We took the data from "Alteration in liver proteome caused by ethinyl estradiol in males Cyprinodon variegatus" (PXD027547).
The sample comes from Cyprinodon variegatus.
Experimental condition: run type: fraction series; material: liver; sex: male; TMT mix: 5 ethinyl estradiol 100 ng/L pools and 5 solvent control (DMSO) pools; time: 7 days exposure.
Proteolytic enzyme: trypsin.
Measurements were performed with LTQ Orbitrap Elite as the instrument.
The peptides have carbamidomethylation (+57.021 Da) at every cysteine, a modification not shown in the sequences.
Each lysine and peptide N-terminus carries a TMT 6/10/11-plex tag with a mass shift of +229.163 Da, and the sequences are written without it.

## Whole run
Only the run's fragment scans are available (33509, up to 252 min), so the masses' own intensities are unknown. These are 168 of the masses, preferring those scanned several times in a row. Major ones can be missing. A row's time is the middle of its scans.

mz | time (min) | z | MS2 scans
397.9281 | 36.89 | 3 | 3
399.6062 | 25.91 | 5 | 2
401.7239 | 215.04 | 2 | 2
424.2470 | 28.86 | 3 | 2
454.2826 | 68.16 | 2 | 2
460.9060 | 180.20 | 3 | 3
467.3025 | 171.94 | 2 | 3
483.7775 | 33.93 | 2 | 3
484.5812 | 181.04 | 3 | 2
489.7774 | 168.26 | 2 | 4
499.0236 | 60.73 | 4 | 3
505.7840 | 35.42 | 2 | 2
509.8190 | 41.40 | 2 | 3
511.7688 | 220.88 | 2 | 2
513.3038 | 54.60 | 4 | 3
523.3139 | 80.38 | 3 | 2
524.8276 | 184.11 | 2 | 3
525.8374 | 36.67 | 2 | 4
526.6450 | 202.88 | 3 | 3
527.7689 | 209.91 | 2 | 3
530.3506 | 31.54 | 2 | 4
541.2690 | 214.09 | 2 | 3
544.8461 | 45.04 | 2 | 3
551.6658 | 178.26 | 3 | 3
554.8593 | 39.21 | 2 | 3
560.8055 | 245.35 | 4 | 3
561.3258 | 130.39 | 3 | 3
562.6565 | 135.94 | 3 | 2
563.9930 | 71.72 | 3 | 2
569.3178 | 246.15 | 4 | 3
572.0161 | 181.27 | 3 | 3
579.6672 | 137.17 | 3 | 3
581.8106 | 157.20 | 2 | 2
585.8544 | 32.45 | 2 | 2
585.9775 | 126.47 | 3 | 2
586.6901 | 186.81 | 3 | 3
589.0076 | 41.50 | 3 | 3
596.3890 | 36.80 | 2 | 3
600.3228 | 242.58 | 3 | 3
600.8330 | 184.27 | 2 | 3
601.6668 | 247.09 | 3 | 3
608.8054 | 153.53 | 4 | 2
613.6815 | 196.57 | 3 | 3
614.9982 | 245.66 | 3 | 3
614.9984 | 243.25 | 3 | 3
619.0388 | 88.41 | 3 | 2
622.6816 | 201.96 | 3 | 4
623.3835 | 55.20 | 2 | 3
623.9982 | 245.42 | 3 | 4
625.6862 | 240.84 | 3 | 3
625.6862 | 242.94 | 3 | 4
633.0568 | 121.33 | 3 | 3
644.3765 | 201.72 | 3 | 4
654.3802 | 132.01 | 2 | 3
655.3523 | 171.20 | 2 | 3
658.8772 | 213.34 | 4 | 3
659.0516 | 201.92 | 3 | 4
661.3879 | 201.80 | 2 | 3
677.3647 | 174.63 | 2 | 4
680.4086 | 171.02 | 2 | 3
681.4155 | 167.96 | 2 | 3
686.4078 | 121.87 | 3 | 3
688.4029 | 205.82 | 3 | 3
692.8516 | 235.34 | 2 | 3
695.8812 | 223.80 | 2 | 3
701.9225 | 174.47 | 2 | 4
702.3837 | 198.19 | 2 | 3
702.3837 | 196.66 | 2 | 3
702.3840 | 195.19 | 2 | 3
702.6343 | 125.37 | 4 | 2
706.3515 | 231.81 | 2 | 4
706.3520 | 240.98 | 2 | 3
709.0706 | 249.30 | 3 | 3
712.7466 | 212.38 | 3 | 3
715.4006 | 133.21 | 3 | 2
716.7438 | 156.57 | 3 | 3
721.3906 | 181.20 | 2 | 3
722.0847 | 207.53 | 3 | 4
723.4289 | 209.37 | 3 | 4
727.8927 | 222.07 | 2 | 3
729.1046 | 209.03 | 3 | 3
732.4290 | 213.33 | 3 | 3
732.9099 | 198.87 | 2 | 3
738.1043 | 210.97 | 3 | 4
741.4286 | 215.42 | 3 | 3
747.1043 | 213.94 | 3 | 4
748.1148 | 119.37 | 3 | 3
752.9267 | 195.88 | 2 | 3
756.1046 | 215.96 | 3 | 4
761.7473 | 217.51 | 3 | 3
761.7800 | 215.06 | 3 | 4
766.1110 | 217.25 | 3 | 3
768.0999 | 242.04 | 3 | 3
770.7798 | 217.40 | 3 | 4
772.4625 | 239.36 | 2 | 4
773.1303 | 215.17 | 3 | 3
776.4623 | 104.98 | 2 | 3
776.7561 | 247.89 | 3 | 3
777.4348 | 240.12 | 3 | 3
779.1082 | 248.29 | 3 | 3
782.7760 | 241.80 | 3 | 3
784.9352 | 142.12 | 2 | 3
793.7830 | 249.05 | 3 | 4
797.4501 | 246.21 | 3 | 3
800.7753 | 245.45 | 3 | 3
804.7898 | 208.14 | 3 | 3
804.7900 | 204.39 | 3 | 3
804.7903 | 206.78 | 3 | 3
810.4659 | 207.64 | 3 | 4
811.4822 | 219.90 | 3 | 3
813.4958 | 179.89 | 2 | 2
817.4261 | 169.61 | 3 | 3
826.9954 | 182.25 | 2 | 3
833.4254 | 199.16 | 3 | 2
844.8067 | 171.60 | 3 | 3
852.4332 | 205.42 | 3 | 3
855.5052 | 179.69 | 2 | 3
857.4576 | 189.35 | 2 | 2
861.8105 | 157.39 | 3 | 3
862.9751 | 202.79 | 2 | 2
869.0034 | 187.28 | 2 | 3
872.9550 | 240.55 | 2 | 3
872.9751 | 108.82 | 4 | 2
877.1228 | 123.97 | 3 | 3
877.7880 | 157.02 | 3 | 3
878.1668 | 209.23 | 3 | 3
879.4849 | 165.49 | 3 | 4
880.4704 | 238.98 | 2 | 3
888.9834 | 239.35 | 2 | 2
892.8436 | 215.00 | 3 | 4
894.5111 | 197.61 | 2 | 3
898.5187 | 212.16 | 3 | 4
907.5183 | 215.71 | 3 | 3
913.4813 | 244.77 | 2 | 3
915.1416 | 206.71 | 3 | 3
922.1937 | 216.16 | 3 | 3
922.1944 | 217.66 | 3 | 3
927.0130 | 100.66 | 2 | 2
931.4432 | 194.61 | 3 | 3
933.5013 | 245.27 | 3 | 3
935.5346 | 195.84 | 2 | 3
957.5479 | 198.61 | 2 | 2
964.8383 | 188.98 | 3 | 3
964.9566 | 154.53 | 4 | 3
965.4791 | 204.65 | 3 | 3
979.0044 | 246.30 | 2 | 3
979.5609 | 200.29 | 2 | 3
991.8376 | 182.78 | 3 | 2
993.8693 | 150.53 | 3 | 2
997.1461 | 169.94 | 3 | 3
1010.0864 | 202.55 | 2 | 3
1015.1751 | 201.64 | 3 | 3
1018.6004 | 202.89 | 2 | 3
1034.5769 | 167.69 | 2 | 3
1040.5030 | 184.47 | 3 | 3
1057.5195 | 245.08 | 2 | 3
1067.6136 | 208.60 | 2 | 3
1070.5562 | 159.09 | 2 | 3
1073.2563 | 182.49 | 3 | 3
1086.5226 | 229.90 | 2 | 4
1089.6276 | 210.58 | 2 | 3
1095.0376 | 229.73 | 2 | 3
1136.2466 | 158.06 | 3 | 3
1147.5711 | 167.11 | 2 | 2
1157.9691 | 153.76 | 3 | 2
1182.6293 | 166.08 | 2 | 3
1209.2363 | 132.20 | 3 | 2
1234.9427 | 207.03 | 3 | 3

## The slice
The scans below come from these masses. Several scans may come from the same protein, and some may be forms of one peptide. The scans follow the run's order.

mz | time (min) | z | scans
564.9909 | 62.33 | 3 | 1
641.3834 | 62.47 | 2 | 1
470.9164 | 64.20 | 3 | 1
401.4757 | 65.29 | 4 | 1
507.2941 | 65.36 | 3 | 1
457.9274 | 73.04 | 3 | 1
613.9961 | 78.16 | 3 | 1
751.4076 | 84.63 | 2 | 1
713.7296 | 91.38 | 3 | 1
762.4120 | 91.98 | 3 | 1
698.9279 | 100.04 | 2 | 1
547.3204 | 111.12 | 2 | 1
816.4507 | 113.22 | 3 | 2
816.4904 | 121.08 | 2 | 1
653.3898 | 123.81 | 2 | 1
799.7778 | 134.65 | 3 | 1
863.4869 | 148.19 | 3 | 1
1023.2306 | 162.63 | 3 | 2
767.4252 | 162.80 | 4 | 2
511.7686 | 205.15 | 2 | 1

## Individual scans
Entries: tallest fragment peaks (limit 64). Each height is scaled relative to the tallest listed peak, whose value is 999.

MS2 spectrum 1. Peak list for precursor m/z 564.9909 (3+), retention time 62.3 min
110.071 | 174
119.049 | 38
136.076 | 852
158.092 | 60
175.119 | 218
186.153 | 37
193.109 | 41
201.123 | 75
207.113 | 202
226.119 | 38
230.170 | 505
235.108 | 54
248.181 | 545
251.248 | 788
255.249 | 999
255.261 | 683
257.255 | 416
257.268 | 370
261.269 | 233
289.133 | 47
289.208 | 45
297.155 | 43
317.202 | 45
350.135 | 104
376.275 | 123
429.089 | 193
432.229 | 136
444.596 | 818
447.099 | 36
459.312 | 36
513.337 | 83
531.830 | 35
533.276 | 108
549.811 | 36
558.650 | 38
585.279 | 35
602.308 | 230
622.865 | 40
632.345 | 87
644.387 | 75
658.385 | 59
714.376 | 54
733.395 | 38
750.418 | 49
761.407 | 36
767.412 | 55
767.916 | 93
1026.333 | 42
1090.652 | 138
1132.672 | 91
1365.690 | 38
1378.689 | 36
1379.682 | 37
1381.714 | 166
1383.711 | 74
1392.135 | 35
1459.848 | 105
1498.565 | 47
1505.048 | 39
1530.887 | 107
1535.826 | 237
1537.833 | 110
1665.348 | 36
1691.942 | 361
Peptide matches:
* SDTVTKPGAAMR isolated at M+1, probability 90%
Peak labels: 175.119 = y1; 602.308 = y6; 317.202 = b1; 432.229 = b2; 533.276 = b3; 632.345 = b4; 733.395 = b5; 1090.652 = b6; 622.865 = b8^2; 658.385 = b9^2; 158.092 = y1-NH3; 289.133 = y2-NH3; 585.279 = y6-NH3; 750.418 = b11-H2O^2; 289.208 = a1; 558.650 = p-H2O^3; 1691.942 = p; 230.170 = whole tag

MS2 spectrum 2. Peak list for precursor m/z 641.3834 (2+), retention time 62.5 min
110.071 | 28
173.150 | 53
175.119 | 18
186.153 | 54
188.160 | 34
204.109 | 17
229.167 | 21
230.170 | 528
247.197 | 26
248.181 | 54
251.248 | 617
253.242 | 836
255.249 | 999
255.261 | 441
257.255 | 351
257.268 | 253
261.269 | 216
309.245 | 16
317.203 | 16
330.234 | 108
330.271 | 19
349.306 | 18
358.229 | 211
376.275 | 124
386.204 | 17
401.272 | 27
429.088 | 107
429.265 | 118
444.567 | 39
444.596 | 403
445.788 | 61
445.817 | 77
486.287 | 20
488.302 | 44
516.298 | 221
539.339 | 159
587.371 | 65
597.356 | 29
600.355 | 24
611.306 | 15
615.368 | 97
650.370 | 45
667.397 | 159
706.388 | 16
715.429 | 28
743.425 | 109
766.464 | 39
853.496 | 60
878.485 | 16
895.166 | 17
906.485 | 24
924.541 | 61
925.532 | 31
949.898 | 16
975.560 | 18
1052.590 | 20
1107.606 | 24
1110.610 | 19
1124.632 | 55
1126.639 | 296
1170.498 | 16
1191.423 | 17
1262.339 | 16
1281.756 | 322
Peptide matches:
* QASVQYK, probability 99%
Peak labels: 376.275 = y1; 539.339 = y2; 667.397 = y3; 766.464 = y4; 853.496 = y5; 924.541 = y6; 358.229 = b1; 429.265 = b2; 516.298 = b3; 615.368 = b4; 743.425 = b5; 906.485 = b6; 650.370 = y3-NH3; 597.356 = b4-H2O; 330.234 = a1; 401.272 = a2; 488.302 = a3; 587.371 = a4; 715.429 = a5; 1281.756 = p; 386.204 = int(ASVQ); 230.170 = whole tag

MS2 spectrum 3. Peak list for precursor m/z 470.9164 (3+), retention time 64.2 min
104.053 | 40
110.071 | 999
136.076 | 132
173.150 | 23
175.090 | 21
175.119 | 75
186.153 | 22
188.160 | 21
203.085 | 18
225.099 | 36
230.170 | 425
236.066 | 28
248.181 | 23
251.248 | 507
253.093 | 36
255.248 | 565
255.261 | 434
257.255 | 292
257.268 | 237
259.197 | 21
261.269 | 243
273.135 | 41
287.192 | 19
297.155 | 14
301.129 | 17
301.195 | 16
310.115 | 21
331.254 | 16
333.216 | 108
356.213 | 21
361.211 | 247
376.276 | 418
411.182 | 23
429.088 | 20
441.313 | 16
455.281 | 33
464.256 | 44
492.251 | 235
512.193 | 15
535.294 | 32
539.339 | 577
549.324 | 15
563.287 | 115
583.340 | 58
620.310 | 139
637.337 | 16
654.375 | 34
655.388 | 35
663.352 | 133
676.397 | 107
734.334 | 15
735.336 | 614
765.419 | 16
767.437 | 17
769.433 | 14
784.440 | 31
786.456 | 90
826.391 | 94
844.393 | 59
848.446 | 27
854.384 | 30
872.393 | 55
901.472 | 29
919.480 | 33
Peptide matches:
* MMAGDHYK, probability 99%
Peak labels: 376.276 = y1; 539.339 = y2; 676.397 = y3; 848.446 = y5; 919.480 = y6; 361.211 = b1; 492.251 = b2; 563.287 = b3; 620.310 = b4; 735.336 = b5; 872.393 = b6; 901.472 = y6-H2O; 854.384 = b6-H2O; 333.216 = a1; 464.256 = a2; 535.294 = a3; 175.090 = int(MA-CO); 203.085 = int(MA); 225.099 = int(DH-CO); 253.093 = int(DH); 273.135 = int(HY-CO); 301.129 = int(HY); 310.115 = int(GDH); 104.053 = immonium M; 110.071 = immonium H; 136.076 = immonium Y; 230.170 = whole tag

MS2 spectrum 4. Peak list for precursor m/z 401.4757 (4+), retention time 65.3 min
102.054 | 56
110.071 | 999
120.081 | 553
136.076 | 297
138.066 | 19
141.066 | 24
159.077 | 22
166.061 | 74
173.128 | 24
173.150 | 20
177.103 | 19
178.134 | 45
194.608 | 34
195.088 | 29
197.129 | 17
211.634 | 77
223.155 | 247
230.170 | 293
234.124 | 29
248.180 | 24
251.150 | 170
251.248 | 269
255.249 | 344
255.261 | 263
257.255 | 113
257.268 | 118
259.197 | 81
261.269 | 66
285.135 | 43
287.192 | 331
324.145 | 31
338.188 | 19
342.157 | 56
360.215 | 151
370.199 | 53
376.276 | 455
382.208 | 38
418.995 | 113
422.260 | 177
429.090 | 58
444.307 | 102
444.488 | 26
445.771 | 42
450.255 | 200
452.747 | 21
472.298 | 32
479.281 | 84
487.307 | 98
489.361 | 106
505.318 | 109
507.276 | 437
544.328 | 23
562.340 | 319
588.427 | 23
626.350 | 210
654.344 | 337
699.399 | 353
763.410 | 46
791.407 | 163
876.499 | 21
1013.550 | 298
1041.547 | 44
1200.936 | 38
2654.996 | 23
Peptide matches:
* GYGFHLHGEK, probability 99%
Peak labels: 376.276 = y1; 505.318 = y2; 562.340 = y3; 699.399 = y4; 287.192 = b1; 450.255 = b2; 507.276 = b3; 654.344 = b4; 791.407 = b5; 452.747 = b6^2; 1041.547 = b7; 487.307 = y2-H2O; 544.328 = y3-H2O; 259.197 = a1; 422.260 = a2; 479.281 = a3; 626.350 = a4; 763.410 = a5; 1013.550 = a7; 195.088 = int(HG); 223.155 = int(HL-CO); 251.150 = int(HL); 285.135 = int(FH); 342.157 = int(GFH); 102.054 = immonium E; 110.071 = immonium H; 120.081 = immonium F; 136.076 = immonium Y; 230.170 = whole tag

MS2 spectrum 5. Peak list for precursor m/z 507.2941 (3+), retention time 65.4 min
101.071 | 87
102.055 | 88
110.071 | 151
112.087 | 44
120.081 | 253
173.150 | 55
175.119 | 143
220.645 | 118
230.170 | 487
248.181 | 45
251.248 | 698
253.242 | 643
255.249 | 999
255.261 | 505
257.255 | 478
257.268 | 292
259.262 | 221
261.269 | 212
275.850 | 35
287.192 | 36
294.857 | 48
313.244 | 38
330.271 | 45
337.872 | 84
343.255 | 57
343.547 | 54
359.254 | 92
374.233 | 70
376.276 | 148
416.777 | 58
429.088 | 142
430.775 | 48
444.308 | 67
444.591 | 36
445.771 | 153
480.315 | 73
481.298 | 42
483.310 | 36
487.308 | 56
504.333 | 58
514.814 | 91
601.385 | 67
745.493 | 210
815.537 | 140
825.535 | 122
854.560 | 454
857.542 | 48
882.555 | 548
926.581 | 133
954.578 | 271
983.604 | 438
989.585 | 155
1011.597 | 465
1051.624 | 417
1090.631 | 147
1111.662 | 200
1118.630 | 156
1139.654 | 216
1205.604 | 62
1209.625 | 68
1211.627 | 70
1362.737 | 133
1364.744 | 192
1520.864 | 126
Peptide matches:
* KCIEELNR, probability 90%
Peak labels: 175.119 = y1; 374.233 = b2^2; 430.775 = b3^2; 989.585 = b4; 1118.630 = b5; 1090.631 = a5; 102.055 = immonium E; 112.087 = immonium R-NH3; 230.170 = whole tag

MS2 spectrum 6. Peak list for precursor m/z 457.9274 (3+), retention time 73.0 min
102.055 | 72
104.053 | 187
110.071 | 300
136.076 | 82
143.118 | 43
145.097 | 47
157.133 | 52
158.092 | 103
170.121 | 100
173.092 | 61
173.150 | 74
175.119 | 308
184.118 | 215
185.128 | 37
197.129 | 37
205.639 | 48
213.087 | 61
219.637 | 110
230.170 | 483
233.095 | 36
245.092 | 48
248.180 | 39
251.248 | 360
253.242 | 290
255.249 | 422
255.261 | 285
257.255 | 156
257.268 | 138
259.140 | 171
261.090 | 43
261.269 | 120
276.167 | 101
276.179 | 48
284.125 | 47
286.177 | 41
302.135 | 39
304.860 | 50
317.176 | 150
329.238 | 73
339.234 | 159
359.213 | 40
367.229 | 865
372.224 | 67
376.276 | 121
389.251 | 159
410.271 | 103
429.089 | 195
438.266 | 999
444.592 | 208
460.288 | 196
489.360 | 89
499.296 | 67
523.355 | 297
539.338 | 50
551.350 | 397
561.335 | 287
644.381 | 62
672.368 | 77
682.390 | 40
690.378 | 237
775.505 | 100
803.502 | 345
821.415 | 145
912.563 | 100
Peptide matches:
* HALMETALTR, probability 99%
Peak labels: 175.119 = y1; 276.167 = y2; 389.251 = y3; 460.288 = y4; 561.335 = y5; 690.378 = y6; 821.415 = y7; 367.229 = b1; 184.118 = b1^2; 438.266 = b2; 219.637 = b2^2; 551.350 = b3; 276.179 = b3^2; 682.390 = b4; 158.092 = y1-NH3; 259.140 = y2-NH3; 372.224 = y3-NH3; 672.368 = y6-H2O; 339.234 = a1; 410.271 = a2; 523.355 = a3; 145.097 = int(TA-CO); 157.133 = int(AL-CO); 173.092 = int(TA); 185.128 = int(AL); 233.095 = int(ME-CO); 261.090 = int(ME); 284.125 = int(ETA-H2O); 286.177 = int(TAL); 302.135 = int(ETA); 102.055 = immonium E; 104.053 = immonium M; 110.071 = immonium H; 230.170 = whole tag

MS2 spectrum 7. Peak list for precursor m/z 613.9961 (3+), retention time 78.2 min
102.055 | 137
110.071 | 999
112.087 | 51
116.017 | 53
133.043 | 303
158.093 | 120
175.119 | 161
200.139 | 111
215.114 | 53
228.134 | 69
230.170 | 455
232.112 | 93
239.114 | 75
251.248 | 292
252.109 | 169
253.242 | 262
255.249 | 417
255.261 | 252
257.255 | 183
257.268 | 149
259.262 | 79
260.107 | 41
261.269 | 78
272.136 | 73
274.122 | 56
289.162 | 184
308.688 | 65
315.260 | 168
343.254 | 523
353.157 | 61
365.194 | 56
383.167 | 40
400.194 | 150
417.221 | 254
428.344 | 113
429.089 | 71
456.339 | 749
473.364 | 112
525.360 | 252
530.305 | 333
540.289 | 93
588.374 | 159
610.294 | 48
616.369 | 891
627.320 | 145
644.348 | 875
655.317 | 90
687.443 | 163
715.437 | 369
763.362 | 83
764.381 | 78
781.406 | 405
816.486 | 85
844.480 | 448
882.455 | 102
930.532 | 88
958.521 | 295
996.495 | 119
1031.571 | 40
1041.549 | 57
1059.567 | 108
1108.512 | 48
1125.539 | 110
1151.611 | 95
Peptide matches:
* LICVENTHNIQGGR, probability 99%
Peak labels: 175.119 = y1; 289.162 = y3; 417.221 = y4; 530.305 = y5; 644.348 = y6; 781.406 = y7; 882.455 = y8; 996.495 = y9; 1125.539 = y10; 343.254 = b1; 456.339 = b2; 616.369 = b3; 715.437 = b4; 844.480 = b5; 958.521 = b6; 1059.567 = b7; 158.093 = y1-NH3; 215.114 = y2-NH3; 272.136 = y3-NH3; 400.194 = y4-NH3; 627.320 = y6-NH3; 764.381 = y7-NH3; 1108.512 = y10-NH3; 315.260 = a1; 428.344 = a2; 588.374 = a3; 687.443 = a4; 816.486 = a5; 930.532 = a6; 1031.571 = a7; 200.139 = int(NI-CO); 228.134 = int(NI); 232.112 = int(CV-CO); 239.114 = int(TH); 252.109 = int(HN); 260.107 = int(CV); 274.122 = int(IC); 353.157 = int(NTH); 365.194 = int(HNI); 102.055 = immonium E; 110.071 = immonium H; 112.087 = immonium R-NH3; 133.043 = immonium C(cam); 230.170 = whole tag

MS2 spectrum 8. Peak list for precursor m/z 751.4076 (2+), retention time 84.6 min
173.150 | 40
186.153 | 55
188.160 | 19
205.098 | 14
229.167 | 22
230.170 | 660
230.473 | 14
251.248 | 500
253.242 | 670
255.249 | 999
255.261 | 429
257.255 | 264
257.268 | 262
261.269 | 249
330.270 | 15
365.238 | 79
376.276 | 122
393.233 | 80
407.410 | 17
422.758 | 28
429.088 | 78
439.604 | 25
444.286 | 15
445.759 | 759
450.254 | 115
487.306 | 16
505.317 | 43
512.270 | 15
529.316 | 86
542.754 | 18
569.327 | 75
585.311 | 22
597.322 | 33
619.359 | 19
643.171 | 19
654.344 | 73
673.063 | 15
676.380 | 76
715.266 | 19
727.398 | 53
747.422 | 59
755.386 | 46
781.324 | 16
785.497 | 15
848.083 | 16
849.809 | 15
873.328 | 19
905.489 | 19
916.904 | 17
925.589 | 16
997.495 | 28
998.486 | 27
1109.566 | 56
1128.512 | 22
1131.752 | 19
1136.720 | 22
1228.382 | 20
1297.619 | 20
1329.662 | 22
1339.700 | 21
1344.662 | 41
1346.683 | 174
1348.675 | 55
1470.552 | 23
Peptide matches:
* YGFGTAGNEK, probability 90%
Peak labels: 376.276 = y1; 505.317 = y2; 619.359 = y3; 676.380 = y4; 747.422 = y5; 905.489 = y7; 1109.566 = y9; 393.233 = b1; 450.254 = b2; 597.322 = b3; 654.344 = b4; 755.386 = b5; 997.495 = b8; 487.306 = y2-H2O; 365.238 = a1; 569.327 = a3; 727.398 = a5; 230.170 = whole tag

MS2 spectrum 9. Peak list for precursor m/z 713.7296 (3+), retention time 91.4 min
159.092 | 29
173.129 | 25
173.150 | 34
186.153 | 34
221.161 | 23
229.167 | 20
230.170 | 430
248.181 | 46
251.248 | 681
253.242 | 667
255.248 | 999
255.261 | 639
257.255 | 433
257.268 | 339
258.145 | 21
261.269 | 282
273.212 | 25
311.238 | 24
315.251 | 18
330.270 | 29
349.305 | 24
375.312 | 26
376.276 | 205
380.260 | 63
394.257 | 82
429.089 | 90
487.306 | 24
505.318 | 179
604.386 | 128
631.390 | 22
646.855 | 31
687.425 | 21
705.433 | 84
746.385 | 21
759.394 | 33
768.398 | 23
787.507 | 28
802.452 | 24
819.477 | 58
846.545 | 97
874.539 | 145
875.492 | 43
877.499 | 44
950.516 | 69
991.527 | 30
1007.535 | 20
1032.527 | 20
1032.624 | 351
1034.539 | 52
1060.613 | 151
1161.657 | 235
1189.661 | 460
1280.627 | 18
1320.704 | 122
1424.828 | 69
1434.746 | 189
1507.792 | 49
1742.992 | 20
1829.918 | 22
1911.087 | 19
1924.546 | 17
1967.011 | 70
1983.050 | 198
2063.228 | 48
Peptide matches:
* AKESWEMNTVEK, probability 99%
Peak labels: 376.276 = y1; 505.318 = y2; 604.386 = y3; 705.433 = y4; 819.477 = y5; 950.516 = y6; 787.507 = b3; 394.257 = b3^2; 874.539 = b4; 1060.613 = b5; 1189.661 = b6; 1320.704 = b7; 1434.746 = b8; 768.398 = b9^2; 487.306 = y2-H2O; 687.425 = y4-H2O; 802.452 = y5-NH3; 759.394 = b9-H2O^2; 273.212 = a1; 846.545 = a4; 1032.624 = a5; 159.092 = immonium W; 230.170 = whole tag

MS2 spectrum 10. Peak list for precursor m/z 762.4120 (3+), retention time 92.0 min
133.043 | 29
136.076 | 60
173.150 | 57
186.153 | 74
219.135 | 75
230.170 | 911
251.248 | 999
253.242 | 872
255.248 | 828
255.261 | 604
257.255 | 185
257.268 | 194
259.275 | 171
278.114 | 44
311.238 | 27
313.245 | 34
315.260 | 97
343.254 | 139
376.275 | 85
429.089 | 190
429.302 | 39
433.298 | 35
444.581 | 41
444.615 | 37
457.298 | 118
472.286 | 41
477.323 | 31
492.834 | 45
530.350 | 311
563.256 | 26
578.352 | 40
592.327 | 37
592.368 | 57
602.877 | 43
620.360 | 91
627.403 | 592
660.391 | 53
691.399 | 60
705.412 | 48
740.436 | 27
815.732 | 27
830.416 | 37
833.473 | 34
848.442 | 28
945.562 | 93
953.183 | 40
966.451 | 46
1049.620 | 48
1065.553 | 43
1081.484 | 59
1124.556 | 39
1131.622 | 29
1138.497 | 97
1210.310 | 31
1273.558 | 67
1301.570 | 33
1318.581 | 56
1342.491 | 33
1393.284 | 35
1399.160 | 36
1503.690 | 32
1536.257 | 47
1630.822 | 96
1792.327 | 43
Peptide matches:
* INYACDDGYKPPGK, probability 99%
Peak labels: 376.275 = y1; 433.298 = y2; 530.350 = y3; 627.403 = y4; 492.834 = y5^2; 602.877 = y7^2; 660.391 = y8^2; 343.254 = b1; 457.298 = b2; 620.360 = b3; 691.399 = b4; 966.451 = b6; 1081.484 = b7; 1138.497 = b8; 1301.570 = b9; 315.260 = a1; 429.302 = a2; 592.368 = a3; 578.352 = int(GYK); 133.043 = immonium C(cam); 136.076 = immonium Y; 230.170 = whole tag

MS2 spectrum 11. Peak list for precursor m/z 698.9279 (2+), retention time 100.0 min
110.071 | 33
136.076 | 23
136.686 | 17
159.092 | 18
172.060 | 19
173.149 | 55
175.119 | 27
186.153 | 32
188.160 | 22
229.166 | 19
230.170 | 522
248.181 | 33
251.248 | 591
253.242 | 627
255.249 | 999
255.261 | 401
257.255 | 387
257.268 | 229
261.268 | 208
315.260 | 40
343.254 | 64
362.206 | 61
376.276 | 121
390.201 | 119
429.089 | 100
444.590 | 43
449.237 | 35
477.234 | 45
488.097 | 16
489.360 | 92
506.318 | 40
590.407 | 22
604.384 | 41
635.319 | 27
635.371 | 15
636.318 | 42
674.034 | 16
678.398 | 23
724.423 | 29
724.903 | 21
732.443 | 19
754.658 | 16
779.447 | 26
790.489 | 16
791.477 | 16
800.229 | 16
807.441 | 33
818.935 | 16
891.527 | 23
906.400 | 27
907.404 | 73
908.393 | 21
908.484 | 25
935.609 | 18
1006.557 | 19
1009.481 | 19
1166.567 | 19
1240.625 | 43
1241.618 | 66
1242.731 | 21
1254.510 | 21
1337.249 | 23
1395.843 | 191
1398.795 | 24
Peptide matches:
* LYTAETIK, probability 90%
Peak labels: 376.276 = y1; 489.360 = y2; 590.407 = y3; 790.489 = y5; 891.527 = y6; 343.254 = b1; 506.318 = b2; 678.398 = b4; 807.441 = b5; 908.484 = b6; 315.260 = a1; 779.447 = a5; 136.076 = immonium Y; 230.170 = whole tag

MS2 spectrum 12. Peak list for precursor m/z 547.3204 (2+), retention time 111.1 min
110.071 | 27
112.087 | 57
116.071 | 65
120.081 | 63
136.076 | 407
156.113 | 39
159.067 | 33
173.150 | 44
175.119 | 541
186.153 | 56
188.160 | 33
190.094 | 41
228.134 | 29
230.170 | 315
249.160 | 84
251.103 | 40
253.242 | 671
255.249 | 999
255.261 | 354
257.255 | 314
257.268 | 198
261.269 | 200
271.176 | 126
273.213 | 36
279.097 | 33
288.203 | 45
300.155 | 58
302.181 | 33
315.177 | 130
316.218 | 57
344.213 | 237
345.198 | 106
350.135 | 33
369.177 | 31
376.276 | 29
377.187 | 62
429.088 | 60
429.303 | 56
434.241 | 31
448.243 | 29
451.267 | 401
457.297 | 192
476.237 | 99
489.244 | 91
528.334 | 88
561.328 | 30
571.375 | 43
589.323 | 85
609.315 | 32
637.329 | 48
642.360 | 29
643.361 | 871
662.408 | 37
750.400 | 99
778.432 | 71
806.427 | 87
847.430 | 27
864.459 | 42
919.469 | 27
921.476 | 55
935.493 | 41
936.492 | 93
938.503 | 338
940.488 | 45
Peptide matches:
* NLADYLR, probability 90%
Peak labels: 175.119 = y1; 288.203 = y2; 451.267 = y3; 637.329 = y5; 344.213 = b1; 457.297 = b2; 528.334 = b3; 643.361 = b4; 806.427 = b5; 271.176 = y2-NH3; 434.241 = y3-NH3; 316.218 = a1; 429.303 = a2; 778.432 = a5; 300.155 = int(LAD); 350.135 = int(ADY); 112.087 = immonium R-NH3; 136.076 = immonium Y; 230.170 = whole tag

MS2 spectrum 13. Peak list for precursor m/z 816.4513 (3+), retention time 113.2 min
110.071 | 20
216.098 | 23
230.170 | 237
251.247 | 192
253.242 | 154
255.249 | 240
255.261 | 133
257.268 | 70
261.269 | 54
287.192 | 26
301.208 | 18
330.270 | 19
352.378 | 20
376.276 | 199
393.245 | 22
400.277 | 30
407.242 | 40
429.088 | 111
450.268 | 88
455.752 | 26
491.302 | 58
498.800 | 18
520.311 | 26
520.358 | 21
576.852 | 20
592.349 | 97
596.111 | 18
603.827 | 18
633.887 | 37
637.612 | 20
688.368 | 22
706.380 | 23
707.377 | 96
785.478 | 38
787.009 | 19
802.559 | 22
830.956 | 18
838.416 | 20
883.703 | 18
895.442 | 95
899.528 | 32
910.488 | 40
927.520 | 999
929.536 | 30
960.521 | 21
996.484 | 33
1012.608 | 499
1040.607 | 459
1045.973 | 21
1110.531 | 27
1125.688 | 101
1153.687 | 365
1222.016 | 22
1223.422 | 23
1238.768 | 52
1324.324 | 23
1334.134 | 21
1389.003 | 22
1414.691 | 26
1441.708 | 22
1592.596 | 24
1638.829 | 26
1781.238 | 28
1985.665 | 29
Peptide matches:
* RLENANILIANTGMDTDK, probability 99%
Peak labels: 376.276 = y1; 491.302 = y2; 592.349 = y3; 707.377 = y4; 838.416 = y5; 895.442 = y6; 996.484 = y7; 1110.531 = y8; 407.242 = b5^2; 927.520 = b6; 1040.607 = b7; 1153.687 = b8; 633.887 = b9^2; 455.752 = b6-NH3^2; 899.528 = a6; 1012.608 = a7; 1125.688 = a8; 216.098 = int(NT); 230.170 = whole tag

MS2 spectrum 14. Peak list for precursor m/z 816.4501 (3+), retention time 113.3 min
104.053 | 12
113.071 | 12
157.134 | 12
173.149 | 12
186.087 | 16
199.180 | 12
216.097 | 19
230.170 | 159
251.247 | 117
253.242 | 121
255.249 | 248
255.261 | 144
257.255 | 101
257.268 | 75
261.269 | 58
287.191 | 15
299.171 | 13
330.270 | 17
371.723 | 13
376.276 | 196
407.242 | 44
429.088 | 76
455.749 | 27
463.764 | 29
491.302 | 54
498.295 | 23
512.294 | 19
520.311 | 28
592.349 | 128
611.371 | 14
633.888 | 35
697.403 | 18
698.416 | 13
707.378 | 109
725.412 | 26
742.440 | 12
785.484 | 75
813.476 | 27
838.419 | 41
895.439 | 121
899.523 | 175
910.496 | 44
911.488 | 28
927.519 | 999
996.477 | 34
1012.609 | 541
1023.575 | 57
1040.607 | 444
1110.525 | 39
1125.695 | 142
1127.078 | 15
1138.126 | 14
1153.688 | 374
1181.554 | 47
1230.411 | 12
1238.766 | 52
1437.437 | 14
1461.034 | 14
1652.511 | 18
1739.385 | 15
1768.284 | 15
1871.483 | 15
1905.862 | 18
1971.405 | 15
The same precursor as scan 13 and at about the same time. The peaks in common include scan 13's y1, y2, y3, y4, y5, y6, y7 and y8.
Peptide matches:
* RLENANILIANTGMDTDK, probability 99%
Peak labels: 376.276 = y1; 491.302 = y2; 592.349 = y3; 707.378 = y4; 838.419 = y5; 895.439 = y6; 996.477 = y7; 1110.525 = y8; 1181.554 = y9; 742.440 = b4; 371.723 = b4^2; 813.476 = b5; 407.242 = b5^2; 927.519 = b6; 1040.607 = b7; 1153.688 = b8; 633.888 = b9^2; 611.371 = b3-NH3; 725.412 = b4-NH3; 910.496 = b6-NH3; 455.749 = b6-NH3^2; 1023.575 = b7-NH3; 512.294 = b7-NH3^2; 785.484 = a5; 899.523 = a6; 1012.609 = a7; 1125.695 = a8; 186.087 = int(NA); 216.097 = int(NT); 299.171 = int(ANI); 104.053 = immonium M; 230.170 = whole tag

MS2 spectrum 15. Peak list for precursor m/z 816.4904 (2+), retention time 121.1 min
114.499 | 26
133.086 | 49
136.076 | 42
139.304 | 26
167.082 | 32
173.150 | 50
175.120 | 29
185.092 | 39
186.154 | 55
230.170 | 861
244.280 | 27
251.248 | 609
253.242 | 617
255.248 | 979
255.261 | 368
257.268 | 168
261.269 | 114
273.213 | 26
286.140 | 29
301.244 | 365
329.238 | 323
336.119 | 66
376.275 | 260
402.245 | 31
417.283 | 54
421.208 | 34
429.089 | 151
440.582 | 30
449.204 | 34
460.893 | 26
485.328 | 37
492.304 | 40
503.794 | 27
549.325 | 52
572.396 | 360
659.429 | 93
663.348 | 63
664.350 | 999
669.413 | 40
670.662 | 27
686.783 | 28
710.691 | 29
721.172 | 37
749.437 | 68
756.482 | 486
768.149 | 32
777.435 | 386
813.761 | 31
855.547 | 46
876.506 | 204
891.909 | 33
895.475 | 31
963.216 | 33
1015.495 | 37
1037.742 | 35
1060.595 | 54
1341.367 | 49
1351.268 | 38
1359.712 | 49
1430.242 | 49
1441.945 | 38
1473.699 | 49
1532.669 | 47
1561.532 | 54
Peptide matches:
* VYGDIVPSPVK, probability 99%
Peak labels: 376.275 = y1; 572.396 = y3; 659.429 = y4; 756.482 = y5; 855.547 = y6; 329.238 = b1; 492.304 = b2; 549.325 = b3; 664.350 = b4; 777.435 = b5; 876.506 = b6; 1060.595 = b8; 301.244 = a1; 749.437 = a5; 167.082 = int(PS-H2O); 185.092 = int(PS); 286.140 = int(GDI); 336.119 = int(YGD); 449.204 = int(YGDI); 136.076 = immonium Y; 230.170 = whole tag

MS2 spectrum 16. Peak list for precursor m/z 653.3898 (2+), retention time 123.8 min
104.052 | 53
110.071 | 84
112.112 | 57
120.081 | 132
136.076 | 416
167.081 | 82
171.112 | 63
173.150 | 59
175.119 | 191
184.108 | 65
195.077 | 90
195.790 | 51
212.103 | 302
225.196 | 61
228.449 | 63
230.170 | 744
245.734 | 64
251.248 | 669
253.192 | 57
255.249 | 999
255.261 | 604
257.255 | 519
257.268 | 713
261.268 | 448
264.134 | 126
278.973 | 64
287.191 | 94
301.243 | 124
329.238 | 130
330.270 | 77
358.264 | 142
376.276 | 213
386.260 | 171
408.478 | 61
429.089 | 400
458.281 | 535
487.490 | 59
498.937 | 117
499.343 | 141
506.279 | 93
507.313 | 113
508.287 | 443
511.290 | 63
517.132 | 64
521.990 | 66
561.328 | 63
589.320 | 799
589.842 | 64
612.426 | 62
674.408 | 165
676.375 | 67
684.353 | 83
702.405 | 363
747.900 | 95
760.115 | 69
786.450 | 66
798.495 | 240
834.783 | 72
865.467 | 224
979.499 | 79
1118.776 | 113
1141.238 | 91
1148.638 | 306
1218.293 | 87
Peptide matches:
* GVILADYGLR, probability 90%
Peak labels: 175.119 = y1; 508.287 = y4; 287.191 = b1; 386.260 = b2; 499.343 = b3; 612.426 = b4; 798.495 = b6; 358.264 = a2; 136.076 = immonium Y; 230.170 = whole tag

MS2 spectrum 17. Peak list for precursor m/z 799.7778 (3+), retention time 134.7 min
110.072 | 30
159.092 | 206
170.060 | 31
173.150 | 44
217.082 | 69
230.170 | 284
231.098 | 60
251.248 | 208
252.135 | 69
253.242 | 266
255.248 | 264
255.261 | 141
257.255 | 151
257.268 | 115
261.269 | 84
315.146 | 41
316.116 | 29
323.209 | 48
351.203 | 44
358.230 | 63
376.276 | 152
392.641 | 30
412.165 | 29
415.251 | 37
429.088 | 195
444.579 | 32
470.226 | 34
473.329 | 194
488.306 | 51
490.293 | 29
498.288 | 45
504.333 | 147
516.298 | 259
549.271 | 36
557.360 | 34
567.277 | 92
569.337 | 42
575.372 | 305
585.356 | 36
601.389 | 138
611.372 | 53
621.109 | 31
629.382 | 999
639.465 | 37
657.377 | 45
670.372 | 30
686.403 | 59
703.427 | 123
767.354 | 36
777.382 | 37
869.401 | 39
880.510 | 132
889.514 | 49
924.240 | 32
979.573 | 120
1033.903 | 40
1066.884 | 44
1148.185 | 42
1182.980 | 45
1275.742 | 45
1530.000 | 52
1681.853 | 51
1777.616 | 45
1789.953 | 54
Peptide matches:
* QGTLPPGVTDAELWQAQK, probability 99%
Peak labels: 376.276 = y1; 504.333 = y2; 575.372 = y3; 703.427 = y4; 889.514 = y5; 358.230 = b1; 415.251 = b2; 516.298 = b3; 629.382 = b4; 880.510 = b7; 979.573 = b8; 557.360 = y3-H2O; 686.403 = y4-NH3; 498.288 = b3-H2O; 611.372 = b4-H2O; 488.306 = a3; 601.389 = a4; 217.082 = int(TD); 252.135 = int(PPG); 315.146 = int(WQ); 316.116 = int(DAE); 351.203 = int(PPGV); 470.226 = int(PGVTD); 567.277 = int(PPGVTD); 159.092 = immonium W; 230.170 = whole tag

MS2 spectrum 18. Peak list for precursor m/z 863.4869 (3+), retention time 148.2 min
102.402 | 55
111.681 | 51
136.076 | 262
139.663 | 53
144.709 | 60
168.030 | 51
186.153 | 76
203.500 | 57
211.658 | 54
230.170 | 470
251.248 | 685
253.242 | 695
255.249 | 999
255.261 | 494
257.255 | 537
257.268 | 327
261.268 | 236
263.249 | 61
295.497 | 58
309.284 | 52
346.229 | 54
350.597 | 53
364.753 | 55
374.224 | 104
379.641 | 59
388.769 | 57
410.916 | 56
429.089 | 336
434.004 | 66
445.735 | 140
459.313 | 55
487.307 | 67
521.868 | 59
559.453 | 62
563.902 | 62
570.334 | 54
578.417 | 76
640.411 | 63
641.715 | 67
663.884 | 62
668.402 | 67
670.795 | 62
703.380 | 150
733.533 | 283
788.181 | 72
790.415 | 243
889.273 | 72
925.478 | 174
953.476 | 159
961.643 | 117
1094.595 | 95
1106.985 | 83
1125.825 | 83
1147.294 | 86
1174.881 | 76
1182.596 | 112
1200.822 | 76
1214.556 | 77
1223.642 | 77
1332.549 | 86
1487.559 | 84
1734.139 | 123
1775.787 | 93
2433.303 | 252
Peptide matches:
* GSLTDSYLDEGFLLDKK, probability 90%
Peak labels: 733.533 = y2; 961.643 = y4; 374.224 = b2; 487.307 = b3; 703.380 = b5; 790.415 = b6; 953.476 = b7; 346.229 = a2; 459.313 = a3; 925.478 = a7; 136.076 = immonium Y; 230.170 = whole tag

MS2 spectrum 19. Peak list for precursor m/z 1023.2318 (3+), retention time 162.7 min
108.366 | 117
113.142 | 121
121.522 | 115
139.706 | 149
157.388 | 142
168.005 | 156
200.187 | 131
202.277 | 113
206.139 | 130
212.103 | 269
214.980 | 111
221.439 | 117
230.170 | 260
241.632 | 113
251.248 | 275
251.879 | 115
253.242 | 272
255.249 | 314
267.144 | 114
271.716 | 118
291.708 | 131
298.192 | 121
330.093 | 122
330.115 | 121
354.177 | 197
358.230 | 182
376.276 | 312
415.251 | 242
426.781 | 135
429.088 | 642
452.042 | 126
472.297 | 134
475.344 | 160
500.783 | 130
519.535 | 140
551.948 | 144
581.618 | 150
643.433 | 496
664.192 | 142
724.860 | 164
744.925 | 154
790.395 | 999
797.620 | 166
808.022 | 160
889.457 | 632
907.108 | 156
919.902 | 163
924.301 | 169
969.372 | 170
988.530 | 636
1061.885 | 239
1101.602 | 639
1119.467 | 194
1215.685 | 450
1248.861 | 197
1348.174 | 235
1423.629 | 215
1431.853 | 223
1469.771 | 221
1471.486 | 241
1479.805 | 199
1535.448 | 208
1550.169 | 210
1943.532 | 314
Peptide matches:
* QGPYDVVLLPGGMPGAQNLAESPAVK isolated at M+1, probability 90%
Peak labels: 376.276 = y1; 475.344 = y2; 643.433 = y4; 358.230 = b1; 415.251 = b2; 790.395 = b5; 889.457 = b6; 988.530 = b7; 212.103 = int(PGG); 354.177 = int(PGAQ); 230.170 = whole tag

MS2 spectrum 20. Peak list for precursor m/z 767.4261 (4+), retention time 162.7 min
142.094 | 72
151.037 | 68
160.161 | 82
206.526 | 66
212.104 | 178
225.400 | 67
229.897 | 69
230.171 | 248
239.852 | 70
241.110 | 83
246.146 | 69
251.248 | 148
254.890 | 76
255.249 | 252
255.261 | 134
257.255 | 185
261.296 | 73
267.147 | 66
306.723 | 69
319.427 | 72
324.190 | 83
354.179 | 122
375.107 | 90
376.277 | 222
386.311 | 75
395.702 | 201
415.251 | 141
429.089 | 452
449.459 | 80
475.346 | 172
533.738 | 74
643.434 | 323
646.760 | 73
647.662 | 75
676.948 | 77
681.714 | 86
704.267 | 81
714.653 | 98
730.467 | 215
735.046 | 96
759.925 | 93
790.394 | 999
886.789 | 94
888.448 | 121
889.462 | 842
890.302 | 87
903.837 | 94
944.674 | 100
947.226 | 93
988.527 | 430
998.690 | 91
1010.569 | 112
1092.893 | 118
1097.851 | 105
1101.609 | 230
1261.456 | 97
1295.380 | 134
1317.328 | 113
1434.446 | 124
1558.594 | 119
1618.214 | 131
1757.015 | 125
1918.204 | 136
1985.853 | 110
Peptide matches:
* QGPYDVVLLPGGMPGAQNLAESPAVK, probability 90%
Peak labels: 376.277 = y1; 475.346 = y2; 643.434 = y4; 730.467 = y5; 415.251 = b2; 790.394 = b5; 889.462 = b6; 988.527 = b7; 1101.609 = b8; 212.104 = int(PGG); 354.179 = int(PGAQ); 230.171 = whole tag

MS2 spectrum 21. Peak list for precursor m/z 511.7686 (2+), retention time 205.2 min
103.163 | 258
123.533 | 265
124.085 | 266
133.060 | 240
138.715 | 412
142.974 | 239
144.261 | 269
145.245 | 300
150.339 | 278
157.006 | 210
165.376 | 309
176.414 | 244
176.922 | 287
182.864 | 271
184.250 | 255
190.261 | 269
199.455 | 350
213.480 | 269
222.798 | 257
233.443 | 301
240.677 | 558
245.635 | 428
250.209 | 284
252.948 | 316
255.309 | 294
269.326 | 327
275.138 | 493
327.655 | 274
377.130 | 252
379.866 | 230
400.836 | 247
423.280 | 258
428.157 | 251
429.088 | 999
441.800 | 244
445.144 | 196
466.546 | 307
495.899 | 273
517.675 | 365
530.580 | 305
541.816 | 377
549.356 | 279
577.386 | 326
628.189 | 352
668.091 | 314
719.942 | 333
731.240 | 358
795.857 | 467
Peptide matches: unknown

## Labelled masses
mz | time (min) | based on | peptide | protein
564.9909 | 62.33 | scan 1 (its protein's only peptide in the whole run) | SDTVTKPGAAMR isolated at M+1 | Threonine aldolase 1 (A0A3Q2DHE5) (rests on one peptide)
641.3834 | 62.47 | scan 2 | QASVQYK | peptidylprolyl isomerase (A0A3Q2FHQ3)
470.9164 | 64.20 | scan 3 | MMAGDHYK | protein deglycase (A0A3Q2CVU6)
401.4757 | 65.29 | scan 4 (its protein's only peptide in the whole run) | GYGFHLHGEK | Na(+)/H(+) exchange regulatory cofactor NHE-RF (A0A3Q2GJW4) (rests on one peptide)
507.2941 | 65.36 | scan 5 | KCIEELNR | Proteasome subunit beta (A0A3Q2D826)
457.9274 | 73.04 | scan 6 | HALMETALTR | Sidoreflexin (A0A3Q2D0X1)
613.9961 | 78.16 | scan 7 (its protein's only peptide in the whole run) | LICVENTHNIQGGR | Threonine aldolase 1 (A0A3Q2DHE5) (rests on one peptide)
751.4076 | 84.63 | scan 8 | YGFGTAGNEK | peptidylprolyl isomerase (A0A3Q2FHQ3)
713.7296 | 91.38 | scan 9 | AKESWEMNTVEK | peptidylprolyl isomerase (A0A3Q2FHQ3)
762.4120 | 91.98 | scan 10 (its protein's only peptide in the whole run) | INYACDDGYKPPGK | Sushi domain-containing protein (A0A3Q2DWL6) (rests on one peptide)
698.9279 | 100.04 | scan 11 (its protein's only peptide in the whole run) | LYTAETIK | Unconventional myosin-VI (A0A3Q2CIV2) (rests on one peptide)
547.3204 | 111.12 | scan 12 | NLADYLR | Proteasome subunit beta (A0A3Q2D826)
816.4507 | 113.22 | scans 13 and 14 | RLENANILIANTGMDTDK | T-complex protein 1 subunit beta (A0A3Q2G3T1)
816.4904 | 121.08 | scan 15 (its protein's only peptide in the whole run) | VYGDIVPSPVK | Succinate-semialdehyde dehydrogenase, mitochondrial (A0A3Q2E5H8) (rests on one peptide)
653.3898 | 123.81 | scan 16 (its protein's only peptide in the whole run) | GVILADYGLR | Cytochrome P450 2F2-like (A0A3Q2E4Q8) (rests on one peptide)
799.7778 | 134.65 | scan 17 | QGTLPPGVTDAELWQAQK | Sidoreflexin (A0A3Q2D0X1)
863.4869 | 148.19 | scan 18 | GSLTDSYLDEGFLLDKK | T-complex protein 1 subunit beta (A0A3Q2G3T1)
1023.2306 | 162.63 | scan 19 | QGPYDVVLLPGGMPGAQNLAESPAVK isolated at M+1 | protein deglycase (A0A3Q2CVU6)
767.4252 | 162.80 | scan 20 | QGPYDVVLLPGGMPGAQNLAESPAVK | protein deglycase (A0A3Q2CVU6)
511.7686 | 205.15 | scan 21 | unknown | -

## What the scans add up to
- Scans 1 and 7: 2 peptides of Threonine aldolase 1 (A0A3Q2DHE5). These scans cover residues 58-69 and 187-200 of its 421 residues.
- Scans 2, 8 and 9: 3 peptides of peptidylprolyl isomerase (A0A3Q2FHQ3). These scans cover residues 221-230, 251-262 and 284-290 of its 458 residues.
- Scans 3, 19 and 20: 2 peptides of protein deglycase (A0A3Q2CVU6). These scans cover residues 64-89 and 133-140 of its 189 residues.
- Scans 5 and 12: 2 peptides of Proteasome subunit beta (A0A3Q2D826). These scans cover residues 87-93 and 162-169 of its 199 residues.
- Scans 6 and 17: 2 peptides of Sidoreflexin (A0A3Q2D0X1). These scans cover residues 54-71 and 229-238 of its 322 residues.
- Scans 13, 14 and 18: 2 peptides of T-complex protein 1 subunit beta (A0A3Q2G3T1). These scans cover residues 205-221 and 229-246 of its 533 residues.